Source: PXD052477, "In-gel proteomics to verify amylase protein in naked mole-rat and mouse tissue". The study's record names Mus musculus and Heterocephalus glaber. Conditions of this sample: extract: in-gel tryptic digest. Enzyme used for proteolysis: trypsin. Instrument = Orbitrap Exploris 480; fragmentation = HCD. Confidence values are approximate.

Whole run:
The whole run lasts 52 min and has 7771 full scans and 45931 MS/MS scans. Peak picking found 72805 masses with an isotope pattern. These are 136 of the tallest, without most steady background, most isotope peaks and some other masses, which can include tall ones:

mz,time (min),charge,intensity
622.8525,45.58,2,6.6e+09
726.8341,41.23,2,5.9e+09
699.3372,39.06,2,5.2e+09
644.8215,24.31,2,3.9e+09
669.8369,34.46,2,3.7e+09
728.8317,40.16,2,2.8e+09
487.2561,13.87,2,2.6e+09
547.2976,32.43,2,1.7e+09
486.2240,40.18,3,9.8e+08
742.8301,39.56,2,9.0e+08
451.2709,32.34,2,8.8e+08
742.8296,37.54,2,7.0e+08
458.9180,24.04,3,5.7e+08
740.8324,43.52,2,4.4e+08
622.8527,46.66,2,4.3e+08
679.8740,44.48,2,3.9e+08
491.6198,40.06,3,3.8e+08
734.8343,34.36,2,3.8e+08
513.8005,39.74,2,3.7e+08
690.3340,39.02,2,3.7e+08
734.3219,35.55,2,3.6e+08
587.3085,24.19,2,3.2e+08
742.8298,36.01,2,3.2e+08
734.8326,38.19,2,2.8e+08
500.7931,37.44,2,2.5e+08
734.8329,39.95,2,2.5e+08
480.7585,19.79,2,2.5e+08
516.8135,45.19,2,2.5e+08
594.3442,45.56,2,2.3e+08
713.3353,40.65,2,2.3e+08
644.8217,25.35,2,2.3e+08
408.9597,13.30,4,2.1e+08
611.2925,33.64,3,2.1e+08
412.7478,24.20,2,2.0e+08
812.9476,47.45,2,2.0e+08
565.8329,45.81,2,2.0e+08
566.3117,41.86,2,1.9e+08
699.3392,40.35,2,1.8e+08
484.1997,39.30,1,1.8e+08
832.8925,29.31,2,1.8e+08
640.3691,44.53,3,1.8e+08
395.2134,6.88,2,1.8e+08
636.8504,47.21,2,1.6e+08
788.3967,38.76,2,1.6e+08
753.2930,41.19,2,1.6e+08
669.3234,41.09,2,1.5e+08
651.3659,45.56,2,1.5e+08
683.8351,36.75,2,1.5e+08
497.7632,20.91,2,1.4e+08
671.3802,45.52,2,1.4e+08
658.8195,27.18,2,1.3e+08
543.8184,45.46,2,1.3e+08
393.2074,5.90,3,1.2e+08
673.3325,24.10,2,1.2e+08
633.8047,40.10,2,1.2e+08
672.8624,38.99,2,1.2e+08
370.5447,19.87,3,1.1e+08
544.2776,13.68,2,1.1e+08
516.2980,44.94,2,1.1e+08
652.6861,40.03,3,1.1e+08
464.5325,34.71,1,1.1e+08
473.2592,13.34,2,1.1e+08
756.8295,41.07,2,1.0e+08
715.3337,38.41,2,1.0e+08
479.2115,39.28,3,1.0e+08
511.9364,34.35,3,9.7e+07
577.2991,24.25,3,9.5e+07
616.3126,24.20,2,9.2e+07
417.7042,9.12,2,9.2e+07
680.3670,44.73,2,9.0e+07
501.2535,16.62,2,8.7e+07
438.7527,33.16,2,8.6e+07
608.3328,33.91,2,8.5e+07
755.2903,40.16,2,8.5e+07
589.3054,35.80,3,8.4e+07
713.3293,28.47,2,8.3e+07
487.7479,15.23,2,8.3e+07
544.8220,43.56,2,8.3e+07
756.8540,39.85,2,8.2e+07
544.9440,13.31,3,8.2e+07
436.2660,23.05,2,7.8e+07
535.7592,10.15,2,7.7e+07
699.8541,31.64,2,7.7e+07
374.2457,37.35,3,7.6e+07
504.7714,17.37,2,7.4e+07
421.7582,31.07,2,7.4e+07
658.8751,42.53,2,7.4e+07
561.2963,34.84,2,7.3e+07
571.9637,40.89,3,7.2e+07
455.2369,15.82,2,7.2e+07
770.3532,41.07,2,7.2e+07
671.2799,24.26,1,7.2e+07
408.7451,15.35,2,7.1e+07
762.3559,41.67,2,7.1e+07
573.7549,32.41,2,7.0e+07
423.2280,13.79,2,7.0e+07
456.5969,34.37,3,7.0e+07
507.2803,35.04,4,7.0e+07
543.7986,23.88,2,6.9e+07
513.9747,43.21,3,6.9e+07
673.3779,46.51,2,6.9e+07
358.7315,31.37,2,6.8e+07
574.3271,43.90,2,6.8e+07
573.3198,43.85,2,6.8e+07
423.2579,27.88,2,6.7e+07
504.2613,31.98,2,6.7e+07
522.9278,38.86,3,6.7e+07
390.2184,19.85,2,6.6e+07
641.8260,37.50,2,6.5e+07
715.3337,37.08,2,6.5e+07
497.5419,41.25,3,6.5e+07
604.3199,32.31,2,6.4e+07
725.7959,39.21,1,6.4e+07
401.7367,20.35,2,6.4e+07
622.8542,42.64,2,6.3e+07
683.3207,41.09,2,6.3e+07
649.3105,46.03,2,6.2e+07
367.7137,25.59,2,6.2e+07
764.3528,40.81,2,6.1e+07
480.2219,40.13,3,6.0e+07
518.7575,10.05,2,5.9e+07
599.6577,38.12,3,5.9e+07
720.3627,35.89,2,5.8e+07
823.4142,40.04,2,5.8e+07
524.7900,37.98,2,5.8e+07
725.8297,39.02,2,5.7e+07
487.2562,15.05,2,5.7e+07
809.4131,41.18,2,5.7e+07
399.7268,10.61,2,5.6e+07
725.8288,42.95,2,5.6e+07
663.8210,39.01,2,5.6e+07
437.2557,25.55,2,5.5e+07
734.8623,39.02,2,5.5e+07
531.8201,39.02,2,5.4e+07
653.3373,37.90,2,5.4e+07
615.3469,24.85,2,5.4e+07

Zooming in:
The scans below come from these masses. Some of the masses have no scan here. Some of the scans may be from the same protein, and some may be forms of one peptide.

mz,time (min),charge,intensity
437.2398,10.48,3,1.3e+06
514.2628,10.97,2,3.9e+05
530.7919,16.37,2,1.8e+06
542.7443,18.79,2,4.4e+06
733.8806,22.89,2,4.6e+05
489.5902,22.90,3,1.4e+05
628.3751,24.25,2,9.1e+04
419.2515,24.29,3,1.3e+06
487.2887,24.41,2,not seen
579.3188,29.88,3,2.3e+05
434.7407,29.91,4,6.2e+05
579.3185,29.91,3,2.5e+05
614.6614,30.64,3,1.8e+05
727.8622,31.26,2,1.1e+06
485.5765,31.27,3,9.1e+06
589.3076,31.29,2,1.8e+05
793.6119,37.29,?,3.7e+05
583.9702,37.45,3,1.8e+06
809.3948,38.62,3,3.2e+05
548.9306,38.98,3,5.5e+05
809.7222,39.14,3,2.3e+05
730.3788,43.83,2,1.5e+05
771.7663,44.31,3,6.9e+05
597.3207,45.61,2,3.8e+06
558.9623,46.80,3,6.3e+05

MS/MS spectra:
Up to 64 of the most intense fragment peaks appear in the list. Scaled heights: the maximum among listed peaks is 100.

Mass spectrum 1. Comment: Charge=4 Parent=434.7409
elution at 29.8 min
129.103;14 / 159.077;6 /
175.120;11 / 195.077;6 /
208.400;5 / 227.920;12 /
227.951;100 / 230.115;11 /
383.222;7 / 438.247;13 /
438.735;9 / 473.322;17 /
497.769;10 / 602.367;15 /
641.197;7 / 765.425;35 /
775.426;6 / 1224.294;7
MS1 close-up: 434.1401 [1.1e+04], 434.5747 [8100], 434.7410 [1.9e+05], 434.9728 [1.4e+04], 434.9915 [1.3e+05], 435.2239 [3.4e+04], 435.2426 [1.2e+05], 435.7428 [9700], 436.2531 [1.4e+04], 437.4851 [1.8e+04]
Leading candidate: ADVKGGTLTQYEGKLR (probable, 90%)
Protein: UTP--glucose-1-phosphate uridylyltransferase (Ugp2, Q91ZJ5, Mus musculus)
Peaks accounted for: 159.077 [a2+], 175.120 [y1+], 230.115 [TQ internal], 383.222 [y6++], 438.247 [y7-H2O++], 438.735 [y7-NH3++], 473.322 [y4+], 497.769 [y8++], 602.367 [y5+], 765.425 [y6+], 775.426 [y14++]

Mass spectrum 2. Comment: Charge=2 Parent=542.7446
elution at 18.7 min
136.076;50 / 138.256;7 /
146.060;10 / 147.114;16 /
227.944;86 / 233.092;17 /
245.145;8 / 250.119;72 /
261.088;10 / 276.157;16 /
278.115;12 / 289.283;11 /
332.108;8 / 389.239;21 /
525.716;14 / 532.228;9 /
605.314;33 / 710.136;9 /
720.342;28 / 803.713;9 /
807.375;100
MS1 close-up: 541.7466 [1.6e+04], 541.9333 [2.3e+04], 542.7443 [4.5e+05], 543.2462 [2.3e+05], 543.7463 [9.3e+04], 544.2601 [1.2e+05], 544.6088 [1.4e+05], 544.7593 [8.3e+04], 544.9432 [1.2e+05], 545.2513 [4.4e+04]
Leading candidate: NYSDSELEK (confident, 99%)
Protein: Glutamate dehydrogenase 1, mitochondrial (GLUD1, A0A0P6J7T9, Heterocephalus glaber)
Peaks accounted for: 136.076 [imm Y], 147.114 [y1+], 250.119 [a2+], 261.088 [b2-NH3+], 276.157 [y2+], 278.115 [b2+], 332.108 [DSE internal], 389.239 [y3+], 605.314 [y5+], 720.342 [y6+], 807.375 [y7+]

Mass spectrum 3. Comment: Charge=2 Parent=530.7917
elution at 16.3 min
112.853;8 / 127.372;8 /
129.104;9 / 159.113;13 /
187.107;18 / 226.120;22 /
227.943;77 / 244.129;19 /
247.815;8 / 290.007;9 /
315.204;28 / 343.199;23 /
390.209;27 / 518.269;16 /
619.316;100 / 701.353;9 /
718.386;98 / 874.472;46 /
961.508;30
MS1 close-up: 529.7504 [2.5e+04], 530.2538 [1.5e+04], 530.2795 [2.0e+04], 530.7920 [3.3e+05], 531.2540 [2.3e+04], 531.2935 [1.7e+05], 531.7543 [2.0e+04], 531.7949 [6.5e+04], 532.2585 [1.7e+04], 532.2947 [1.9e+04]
Leading candidate: VSGVVTQGASR (confident, 99%)
Protein: Lactadherin isoform X1 (Mfge8, A0AAX6TF29, Heterocephalus glaber)
Peaks accounted for: 159.113 [a2+], 187.107 [b2+], 226.120 [b3-H2O+], 244.129 [b3+], 315.204 [a4+], 343.199 [b4+], 390.209 [y4+], 518.269 [y5+], 619.316 [y6+], 701.353 [y7-NH3+], 718.386 [y7+], 874.472 [y9+], 961.508 [y10+]

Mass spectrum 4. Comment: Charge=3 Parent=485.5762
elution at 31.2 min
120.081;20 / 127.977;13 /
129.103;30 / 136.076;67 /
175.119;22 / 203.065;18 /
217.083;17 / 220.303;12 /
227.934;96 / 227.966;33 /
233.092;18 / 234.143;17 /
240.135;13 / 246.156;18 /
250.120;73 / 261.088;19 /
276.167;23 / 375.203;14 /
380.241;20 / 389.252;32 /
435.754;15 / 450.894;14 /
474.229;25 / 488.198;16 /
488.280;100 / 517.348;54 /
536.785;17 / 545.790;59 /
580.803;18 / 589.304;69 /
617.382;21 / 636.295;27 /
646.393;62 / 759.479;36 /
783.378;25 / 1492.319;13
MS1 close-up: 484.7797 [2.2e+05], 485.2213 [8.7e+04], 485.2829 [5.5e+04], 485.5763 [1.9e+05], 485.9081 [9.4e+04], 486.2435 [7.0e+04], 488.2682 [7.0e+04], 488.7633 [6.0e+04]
Relative to scan 2, this peptide measures about 370.23 Da heavier. Shifted by that mass: scan 2's y1+ to 517.348 (y4+ here), y2+ to 646.393 (y5+ here), y3+ to 759.479 (y6+ here).
Leading candidate: NYSDSELEKITR (confident, 99%)
Protein: Glutamate dehydrogenase 1, mitochondrial (GLUD1, A0A0P6J7T9, Heterocephalus glaber)
Peaks accounted for: 136.076 [imm Y], 175.119 [y1+], 203.065 [SD internal], 217.083 [SE internal], 250.120 [a2+], 261.088 [b2-NH3+], 276.167 [y2+], 380.241 [y6++], 389.252 [y3+], 435.754 [y7-H2O++], 488.280 [y8++], 517.348 [y4+], 536.785 [y9-H2O++], 545.790 [y9++], 580.803 [y10-NH3++], 589.304 [y10++], 646.393 [y5+], 759.479 [y6+]

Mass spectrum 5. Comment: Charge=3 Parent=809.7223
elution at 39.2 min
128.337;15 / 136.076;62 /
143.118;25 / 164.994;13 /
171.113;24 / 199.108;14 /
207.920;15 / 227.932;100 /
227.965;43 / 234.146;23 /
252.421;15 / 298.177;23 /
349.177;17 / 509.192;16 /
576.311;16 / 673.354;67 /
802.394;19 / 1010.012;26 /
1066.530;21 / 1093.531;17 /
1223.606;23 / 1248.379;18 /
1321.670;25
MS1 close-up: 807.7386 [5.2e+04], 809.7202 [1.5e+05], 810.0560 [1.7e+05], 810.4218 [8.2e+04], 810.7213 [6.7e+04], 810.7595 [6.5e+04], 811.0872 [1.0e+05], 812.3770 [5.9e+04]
Leading candidate: VAYSNN(+0.98)GVNWVEYKEPGAVDSK (likely, 65%) / VAYSN(+0.98)NGVNWVEYKEPGAVDSK (unlikely, 10%) / VAYSNNGVN(+0.98)WVEYKEPGAVDSK (unlikely, 10%)
Protein: Lactadherin isoform X1 (Mfge8, A0AAX6TF29, Heterocephalus glaber)
Peaks accounted for (best match): 136.076 [imm Y], 143.118 [a2+], 171.113 [b2+], 234.146 [y2+], 349.177 [y3+], 673.354 [y7+], 802.394 [y8+], 1321.670 [y12+]

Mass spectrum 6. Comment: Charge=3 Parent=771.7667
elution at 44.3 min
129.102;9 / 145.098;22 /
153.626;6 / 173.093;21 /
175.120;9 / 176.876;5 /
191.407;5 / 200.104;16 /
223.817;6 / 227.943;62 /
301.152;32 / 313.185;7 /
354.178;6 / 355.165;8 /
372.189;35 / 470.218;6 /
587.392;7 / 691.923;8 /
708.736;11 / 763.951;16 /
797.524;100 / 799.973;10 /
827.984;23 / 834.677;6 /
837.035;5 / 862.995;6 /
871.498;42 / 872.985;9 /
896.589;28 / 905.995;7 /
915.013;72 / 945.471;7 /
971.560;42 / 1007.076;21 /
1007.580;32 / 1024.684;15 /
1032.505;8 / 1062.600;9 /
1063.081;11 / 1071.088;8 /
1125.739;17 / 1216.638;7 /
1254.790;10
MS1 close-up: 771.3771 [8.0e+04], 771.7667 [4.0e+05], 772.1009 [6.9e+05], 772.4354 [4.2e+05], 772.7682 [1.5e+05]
Leading candidate: TAQALSSGAGSQETKVPISLVLR (confident, 99%)
Protein: Serine/threonine-protein kinase OSR1 (Oxsr1, G5C5P7, Heterocephalus glaber)
Peaks accounted for: 145.098 [a2+], 173.093 [b2+], 175.120 [y1+], 200.104 [AQ internal], 301.152 [b3+], 354.178 [b4-H2O+], 355.165 [b4-NH3+], 372.189 [b4+], 587.392 [y5+], 691.923 [y12++], 763.951 [y14++], 797.524 [y7+], 827.984 [y16++], 862.995 [y17-NH3++], 871.498 [y17++], 896.589 [y8+], 905.995 [y18-H2O++], 915.013 [y18++], 971.560 [y19++], 1007.076 [y20++], 1007.580 [y20++ M+1], 1024.684 [y9+], 1062.600 [y21-NH3++], 1125.739 [y10+], 1254.790 [y11+]

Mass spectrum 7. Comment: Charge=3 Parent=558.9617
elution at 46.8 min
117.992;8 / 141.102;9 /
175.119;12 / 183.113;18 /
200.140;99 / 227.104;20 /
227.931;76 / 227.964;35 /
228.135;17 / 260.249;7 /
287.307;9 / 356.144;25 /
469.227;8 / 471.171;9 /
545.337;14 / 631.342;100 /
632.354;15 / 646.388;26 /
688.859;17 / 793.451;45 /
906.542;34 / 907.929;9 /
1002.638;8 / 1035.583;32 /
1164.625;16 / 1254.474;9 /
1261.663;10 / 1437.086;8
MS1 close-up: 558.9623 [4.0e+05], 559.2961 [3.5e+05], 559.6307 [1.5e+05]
Leading candidate: NIADPEELFTKLER (confident, 99%)
Protein: Serine/threonine-protein kinase 26 (Stk26, Q99JT2, Mus musculus)
Peaks accounted for: 175.119 [y1+], 200.140 [a2+], 227.104 [PE internal], 228.135 [b2+], 356.144 [PEE internal], 469.227 [PEEL internal], 471.171 [DPEE internal], 545.337 [y4+], 631.342 [y10++], 646.388 [y5+], 688.859 [y11++], 793.451 [y6+], 906.542 [y7+], 1035.583 [y8+], 1164.625 [y9+], 1261.663 [y10+]

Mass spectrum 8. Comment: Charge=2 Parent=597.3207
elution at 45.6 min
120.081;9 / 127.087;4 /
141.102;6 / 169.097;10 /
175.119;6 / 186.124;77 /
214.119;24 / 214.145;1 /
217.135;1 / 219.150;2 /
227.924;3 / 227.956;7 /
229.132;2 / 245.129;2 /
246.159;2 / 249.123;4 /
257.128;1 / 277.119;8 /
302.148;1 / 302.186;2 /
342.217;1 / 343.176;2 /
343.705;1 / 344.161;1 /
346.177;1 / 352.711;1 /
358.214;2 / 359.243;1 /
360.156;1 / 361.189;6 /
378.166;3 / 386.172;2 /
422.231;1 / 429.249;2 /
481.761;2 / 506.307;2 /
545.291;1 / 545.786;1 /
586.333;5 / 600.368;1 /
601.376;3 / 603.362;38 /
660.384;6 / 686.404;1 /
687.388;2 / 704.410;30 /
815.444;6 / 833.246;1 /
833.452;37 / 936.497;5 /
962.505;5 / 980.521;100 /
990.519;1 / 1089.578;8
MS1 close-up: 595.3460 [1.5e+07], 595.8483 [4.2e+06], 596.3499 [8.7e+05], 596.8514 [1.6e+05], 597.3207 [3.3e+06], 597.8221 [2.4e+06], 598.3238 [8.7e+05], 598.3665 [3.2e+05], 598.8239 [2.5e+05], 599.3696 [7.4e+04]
Leading candidate: NVFETPFLAR (confident, 99%)
Protein: Lactadherin isoform X1 (Mfge8, A0AAX6TF29, Heterocephalus glaber)
Peaks accounted for: 120.081 [imm F], 175.119 [y1+], 186.124 [a2+], 214.119 [b2+], 217.135 [PF-CO internal], 229.132 [y2-NH3+], 245.129 [PF internal], 246.159 [y2+], 249.123 [FE-CO internal], 277.119 [FE internal], 302.186 [y5++], 342.217 [y3-NH3+], 343.176 [b3-H2O+], 343.705 [y6-H2O++], 344.161 [b3-NH3+], 346.177 [TPF internal], 352.711 [y6++], 358.214 [PFL internal], 359.243 [y3+], 360.156 [FET-H2O internal], 361.189 [b3+], 378.166 [FET internal], 429.249 [PFLA internal], 481.761 [y8-H2O++], 506.307 [y4+], 586.333 [y5-NH3+], 603.362 [y5+], 686.404 [y6-H2O+], 687.388 [y6-NH3+], 704.410 [y6+], 815.444 [y7-H2O+], 833.452 [y7+], 962.505 [y8-H2O+], 980.521 [y8+]

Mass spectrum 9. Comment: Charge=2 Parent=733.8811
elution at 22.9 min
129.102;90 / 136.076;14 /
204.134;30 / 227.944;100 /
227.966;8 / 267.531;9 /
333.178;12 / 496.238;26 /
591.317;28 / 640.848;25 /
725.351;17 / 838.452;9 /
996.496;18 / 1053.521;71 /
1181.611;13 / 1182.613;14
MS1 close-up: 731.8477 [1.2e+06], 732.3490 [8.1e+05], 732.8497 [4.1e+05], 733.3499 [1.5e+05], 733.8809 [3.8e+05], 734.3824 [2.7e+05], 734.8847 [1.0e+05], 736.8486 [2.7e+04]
Relative to scan 1, the neutral mass is about 269.19 Da lighter. Shifted by that mass, divided by the ion's charge: that scan's y4+ to 204.134 (y2+ here), y5+ to 333.178 (y3+ here), y6+ to 496.238 (y4+ here), y14++ to 640.848 (y12++ here).
Leading candidate: ADVKGGTLTQYEGK (confident, 99%)
Protein: UTP--glucose-1-phosphate uridylyltransferase (Ugp2, Q91ZJ5, Mus musculus)
Peaks accounted for: 129.102 [y1-H2O+], 136.076 [imm Y], 204.134 [y2+], 333.178 [y3+], 496.238 [y4+], 591.317 [y11++], 640.848 [y12++], 725.351 [y6+], 996.496 [y9+], 1053.521 [y10+], 1181.611 [y11+], 1182.613 [y11+ M+1]

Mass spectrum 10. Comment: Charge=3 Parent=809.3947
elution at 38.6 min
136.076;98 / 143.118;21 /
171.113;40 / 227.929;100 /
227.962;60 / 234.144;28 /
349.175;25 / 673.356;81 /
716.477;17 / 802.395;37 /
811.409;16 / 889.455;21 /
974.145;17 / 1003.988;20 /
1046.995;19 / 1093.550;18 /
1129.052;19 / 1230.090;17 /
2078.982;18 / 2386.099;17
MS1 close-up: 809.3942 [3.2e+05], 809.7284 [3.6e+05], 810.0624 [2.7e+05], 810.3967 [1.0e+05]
Leading candidate: VAYSNNGVNWVEYKEPGAVDSK (probable, 90%)
Protein: Lactadherin isoform X1 (Mfge8, A0AAX6TF29, Heterocephalus glaber)
Peaks accounted for: 136.076 [imm Y], 143.118 [a2+], 171.113 [b2+], 234.144 [y2+], 349.175 [y3+], 673.356 [y7+], 802.395 [y8+], 811.409 [y14++], 889.455 [y16++], 1046.995 [y19++], 1093.550 [y10+]

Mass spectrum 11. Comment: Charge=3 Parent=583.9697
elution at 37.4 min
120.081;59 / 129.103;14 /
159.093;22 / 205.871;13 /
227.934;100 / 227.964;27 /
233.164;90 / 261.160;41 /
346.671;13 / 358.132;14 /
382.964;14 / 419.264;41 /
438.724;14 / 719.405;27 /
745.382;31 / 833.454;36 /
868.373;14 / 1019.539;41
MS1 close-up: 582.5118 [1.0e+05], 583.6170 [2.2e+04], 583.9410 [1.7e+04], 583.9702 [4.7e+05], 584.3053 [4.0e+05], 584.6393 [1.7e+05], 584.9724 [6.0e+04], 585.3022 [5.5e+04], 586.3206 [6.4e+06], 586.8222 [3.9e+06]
Leading candidate: IFINNEWNNSVSGKK (probable, 90%)
Protein: aldehyde dehydrogenase (NAD(+)) (GW7_02633, G5BLW4, Heterocephalus glaber)
Peaks accounted for: 120.081 [imm F], 129.103 [y1-H2O+], 159.093 [imm W], 233.164 [a2+], 261.160 [b2+], 419.264 [y4+], 719.405 [y7+], 745.382 [y13++], 833.454 [y8+], 1019.539 [y9+]

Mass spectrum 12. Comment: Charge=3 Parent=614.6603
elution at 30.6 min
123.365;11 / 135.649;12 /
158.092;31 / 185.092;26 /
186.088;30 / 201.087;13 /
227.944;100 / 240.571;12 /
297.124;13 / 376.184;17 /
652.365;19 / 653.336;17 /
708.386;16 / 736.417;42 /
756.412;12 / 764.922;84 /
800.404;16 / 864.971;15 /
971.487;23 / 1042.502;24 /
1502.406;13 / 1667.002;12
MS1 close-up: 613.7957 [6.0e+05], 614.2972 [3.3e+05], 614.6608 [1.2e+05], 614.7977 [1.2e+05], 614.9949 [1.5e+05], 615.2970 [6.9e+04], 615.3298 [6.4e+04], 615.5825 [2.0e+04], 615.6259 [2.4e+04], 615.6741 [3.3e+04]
Leading candidate: (+42.01)-AAEGPATRPIQVAEHPR (probable, 90%)
Protein: N-acetylgalactosamine kinase (GALK2, A0A0P6K8W4, Heterocephalus glaber)
Peaks accounted for: 158.092 [y1-NH3+], 185.092 [b2+], 201.087 [AE internal], 652.365 [y11++], 708.386 [y6+], 736.417 [y13++], 756.412 [y14-NH3++], 764.922 [y14++], 864.971 [y16++]

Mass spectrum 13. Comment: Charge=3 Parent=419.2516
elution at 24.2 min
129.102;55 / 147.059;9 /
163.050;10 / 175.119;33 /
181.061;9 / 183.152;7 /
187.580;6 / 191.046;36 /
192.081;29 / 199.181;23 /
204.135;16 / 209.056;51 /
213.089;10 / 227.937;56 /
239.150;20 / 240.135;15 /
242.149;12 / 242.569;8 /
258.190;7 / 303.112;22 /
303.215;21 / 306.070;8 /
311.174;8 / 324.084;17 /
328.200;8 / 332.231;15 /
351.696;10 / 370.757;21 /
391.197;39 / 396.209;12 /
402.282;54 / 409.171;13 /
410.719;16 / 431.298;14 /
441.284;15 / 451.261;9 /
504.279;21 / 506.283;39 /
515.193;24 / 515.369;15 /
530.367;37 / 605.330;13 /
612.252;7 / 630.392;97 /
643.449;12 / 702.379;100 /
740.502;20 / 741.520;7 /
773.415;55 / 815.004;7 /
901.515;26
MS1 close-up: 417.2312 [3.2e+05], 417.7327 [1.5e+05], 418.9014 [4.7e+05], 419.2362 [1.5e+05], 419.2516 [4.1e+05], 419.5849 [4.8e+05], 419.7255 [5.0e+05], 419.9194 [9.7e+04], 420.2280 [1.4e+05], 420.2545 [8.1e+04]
Leading candidate: ILQKAPTISER (confident, 99%)
Protein: Serine/threonine-protein kinase OSR1 (Oxsr1, G5C5P7, Heterocephalus glaber)
Peaks accounted for: 175.119 [y1+], 199.181 [a2+], 328.200 [QKA internal], 351.696 [y6++], 391.197 [y3+], 441.284 [LQKA internal], 451.261 [y8++], 504.279 [y4+], 506.283 [y9-H2O++], 605.330 [y5+], 702.379 [y6+], 773.415 [y7+], 901.515 [y8+]

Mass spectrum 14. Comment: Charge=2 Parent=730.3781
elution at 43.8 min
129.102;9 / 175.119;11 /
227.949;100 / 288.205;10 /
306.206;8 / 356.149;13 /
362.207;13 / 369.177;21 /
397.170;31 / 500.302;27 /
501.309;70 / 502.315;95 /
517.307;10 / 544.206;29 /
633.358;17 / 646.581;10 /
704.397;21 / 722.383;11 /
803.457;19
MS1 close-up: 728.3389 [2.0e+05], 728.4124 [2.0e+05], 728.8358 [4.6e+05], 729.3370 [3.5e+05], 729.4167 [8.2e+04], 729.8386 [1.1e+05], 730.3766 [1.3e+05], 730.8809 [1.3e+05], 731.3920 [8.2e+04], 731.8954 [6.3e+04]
Leading candidate: (-17.03)-QADVM(+15.99)IVAGTLTNK (probable, 90%)
Protein: NADH dehydrogenase [ubiquinone] iron-sulfur protein 7, mitochondrial (Ndufs7, Q9DC70, Mus musculus)
Peaks accounted for: 129.102 [y1-H2O+], 362.207 [y3+], 369.177 [a4+], 397.170 [b4+], 544.206 [b5+], 633.358 [y6+], 704.397 [y7+], 803.457 [y8+]

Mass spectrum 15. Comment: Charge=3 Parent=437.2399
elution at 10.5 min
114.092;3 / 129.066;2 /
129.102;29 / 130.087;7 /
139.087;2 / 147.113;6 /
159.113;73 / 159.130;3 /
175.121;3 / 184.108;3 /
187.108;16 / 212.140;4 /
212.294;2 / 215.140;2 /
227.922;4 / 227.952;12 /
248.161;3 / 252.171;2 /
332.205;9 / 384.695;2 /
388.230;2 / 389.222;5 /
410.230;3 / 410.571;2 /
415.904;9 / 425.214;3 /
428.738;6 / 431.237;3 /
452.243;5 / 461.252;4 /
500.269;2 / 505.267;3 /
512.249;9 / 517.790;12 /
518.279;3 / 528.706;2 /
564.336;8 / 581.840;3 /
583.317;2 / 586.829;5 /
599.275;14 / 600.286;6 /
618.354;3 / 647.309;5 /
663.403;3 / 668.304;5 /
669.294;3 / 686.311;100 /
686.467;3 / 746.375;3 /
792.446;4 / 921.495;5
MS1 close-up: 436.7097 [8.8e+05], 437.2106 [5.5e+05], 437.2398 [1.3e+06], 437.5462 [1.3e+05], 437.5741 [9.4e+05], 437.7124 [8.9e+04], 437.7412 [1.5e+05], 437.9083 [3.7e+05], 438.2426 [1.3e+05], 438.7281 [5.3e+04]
Leading candidate: M(+15.99)KIEEVKSTTK (confident, 99%)
Protein: RuvB-like 1 (Ruvbl1, P60122, Mus musculus)
Peaks accounted for: 129.102 [y1-H2O+], 130.087 [y1-NH3+], 147.113 [y1+], 212.140 [b2-CH4SO+], 248.161 [y2+], 332.205 [y6++], 388.230 [y10+++], 389.222 [b3+], 415.904 [precursor-CH4SO+++], 428.738 [b7-H2O++], 431.237 [precursor-H2O+++], 452.243 [y8-H2O++], 461.252 [y8++], 500.269 [KIEE internal], 517.790 [y9++], 564.336 [y5+], 581.840 [y10++], 647.309 [b5+], 663.403 [y6+], 746.375 [b6+], 792.446 [y7+], 921.495 [y8+]
Further peaks fit a co-eluting peptide: SVSSSSYR [z=2] - 175.121 [y1+], 187.108 [b2+], 425.214 [y3+], 512.249 [y4+], 599.275 [y5+], 686.311 [y6+]

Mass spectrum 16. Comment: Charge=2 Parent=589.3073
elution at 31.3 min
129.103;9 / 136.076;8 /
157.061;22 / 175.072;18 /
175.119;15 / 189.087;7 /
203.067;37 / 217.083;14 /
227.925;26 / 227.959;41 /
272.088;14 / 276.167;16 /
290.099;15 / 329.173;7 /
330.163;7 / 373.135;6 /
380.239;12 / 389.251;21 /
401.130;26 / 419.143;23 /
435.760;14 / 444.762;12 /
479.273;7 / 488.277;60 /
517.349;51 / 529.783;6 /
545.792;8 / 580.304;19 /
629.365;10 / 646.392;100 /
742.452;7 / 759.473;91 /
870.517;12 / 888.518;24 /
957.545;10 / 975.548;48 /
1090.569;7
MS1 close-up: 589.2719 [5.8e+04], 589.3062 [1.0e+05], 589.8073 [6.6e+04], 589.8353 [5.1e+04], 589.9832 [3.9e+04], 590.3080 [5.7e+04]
Against scan 4, the neutral mass is about 277.11 Da lighter. The two peak together, so the shorter may have broken off the longer in the ion source. The peaks in common include scan 4's y2+, y3+, y4+, y5+, y6+, y6++, y8++ and y9++.
Leading candidate: SDSELEKITR (confident, 99%)
Protein: Glutamate dehydrogenase 1, mitochondrial (GLUD1, A0A0P6J7T9, Heterocephalus glaber)
Peaks accounted for: 175.072 [a2+], 175.119 [y1+], 189.087 [SE-CO internal], 203.067 [b2+], 217.083 [SE internal], 272.088 [b3-H2O+], 276.167 [y2+], 290.099 [b3+], 380.239 [y6++], 389.251 [y3+], 401.130 [b4-H2O+], 419.143 [b4+], 435.760 [y7-H2O++], 444.762 [y7++], 479.273 [y8-H2O++], 488.277 [y8++], 517.349 [y4+], 545.792 [y9++], 580.304 [precursor-H2O++], 629.365 [y5-NH3+], 646.392 [y5+], 742.452 [y6-NH3+], 759.473 [y6+], 888.518 [y7+], 957.545 [y8-H2O+], 975.548 [y8+], 1090.569 [y9+]

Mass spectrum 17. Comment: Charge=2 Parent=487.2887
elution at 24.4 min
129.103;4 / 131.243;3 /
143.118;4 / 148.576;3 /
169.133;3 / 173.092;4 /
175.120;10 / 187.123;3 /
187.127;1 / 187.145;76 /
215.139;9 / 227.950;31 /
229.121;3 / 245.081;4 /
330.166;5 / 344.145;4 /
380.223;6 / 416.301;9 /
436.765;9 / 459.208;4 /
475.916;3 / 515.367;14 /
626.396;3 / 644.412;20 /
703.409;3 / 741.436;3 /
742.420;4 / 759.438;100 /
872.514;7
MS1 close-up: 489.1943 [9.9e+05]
Leading candidate: TLDEVIKR (confident, 99%)
Protein: aldehyde dehydrogenase (NAD(+)) (GW7_02633, G5BLW4, Heterocephalus glaber)
Peaks accounted for: 175.120 [y1+], 187.145 [a2+], 215.139 [b2+], 330.166 [b3+], 344.145 [DEV internal], 380.223 [y6++], 416.301 [y3+], 436.765 [y7++], 459.208 [b4+], 515.367 [y4+], 626.396 [y5-H2O+], 644.412 [y5+], 741.436 [y6-H2O+], 742.420 [y6-NH3+], 759.438 [y6+], 872.514 [y7+]

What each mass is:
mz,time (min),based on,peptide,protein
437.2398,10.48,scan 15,M(+15.99)KIEEVKSTTK,Ruvbl1
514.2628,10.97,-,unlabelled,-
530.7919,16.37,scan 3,VSGVVTQGASR,Mfge8
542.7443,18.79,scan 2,NYSDSELEK,GLUD1
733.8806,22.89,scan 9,ADVKGGTLTQYEGK,Ugp2
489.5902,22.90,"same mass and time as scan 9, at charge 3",ADVKGGTLTQYEGK,Ugp2
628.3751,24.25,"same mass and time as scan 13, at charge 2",ILQKAPTISER,Oxsr1
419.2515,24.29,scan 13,ILQKAPTISER,Oxsr1
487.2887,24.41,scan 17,TLDEVIKR,aldehyde dehydrogenase (NAD(+)) (G5BLW4)
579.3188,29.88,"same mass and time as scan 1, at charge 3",ADVKGGTLTQYEGKLR,Ugp2
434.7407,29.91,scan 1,ADVKGGTLTQYEGKLR,Ugp2
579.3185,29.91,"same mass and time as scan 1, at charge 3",ADVKGGTLTQYEGKLR,Ugp2
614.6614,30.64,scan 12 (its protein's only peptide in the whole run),(+42.01)-AAEGPATRPIQVAEHPR,GALK2 (rests on one peptide)
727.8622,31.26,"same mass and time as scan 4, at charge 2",NYSDSELEKITR,GLUD1
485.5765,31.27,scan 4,NYSDSELEKITR,GLUD1
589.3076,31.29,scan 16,SDSELEKITR,GLUD1
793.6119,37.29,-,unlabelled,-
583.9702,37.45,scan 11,IFINNEWNNSVSGKK,aldehyde dehydrogenase (NAD(+)) (G5BLW4)
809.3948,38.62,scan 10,VAYSNNGVNWVEYKEPGAVDSK,Mfge8
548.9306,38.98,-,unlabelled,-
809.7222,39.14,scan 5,VAYSNN(+0.98)GVNWVEYKEPGAVDSK (uncertain),Mfge8
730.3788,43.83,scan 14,(-17.03)-QADVM(+15.99)IVAGTLTNK,Ndufs7
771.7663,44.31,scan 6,TAQALSSGAGSQETKVPISLVLR,Oxsr1
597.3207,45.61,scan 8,NVFETPFLAR,Mfge8
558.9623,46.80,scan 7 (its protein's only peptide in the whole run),NIADPEELFTKLER,Stk26 (rests on one peptide)

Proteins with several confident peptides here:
- Scans 1 and 9: 2 peptides of UTP--glucose-1-phosphate uridylyltransferase (Ugp2, Q91ZJ5, Mus musculus). These scans cover residues 288-303 of its 508 residues.
- Scans 2, 4 and 16: 3 peptides of Glutamate dehydrogenase 1, mitochondrial (GLUD1, A0A0P6J7T9, Heterocephalus glaber). These scans cover residues 188-199 of its 554 residues.
- Scans 3, 5, 8 and 10: 3 peptides of Lactadherin isoform X1 (Mfge8, A0AAX6TF29, Heterocephalus glaber). These scans cover residues 180-190, 367-388 and 402-411 of its 433 residues.
- Scans 6 and 13: 2 peptides of Serine/threonine-protein kinase OSR1 (Oxsr1, G5C5P7, Heterocephalus glaber). These scans cover residues 304-314 and 417-439 of its 527 residues.
- Scans 11 and 17: 2 peptides of aldehyde dehydrogenase (NAD(+)) (GW7_02633, G5BLW4, Heterocephalus glaber). These scans cover residues 2-16 and 392-399 of its 481 residues.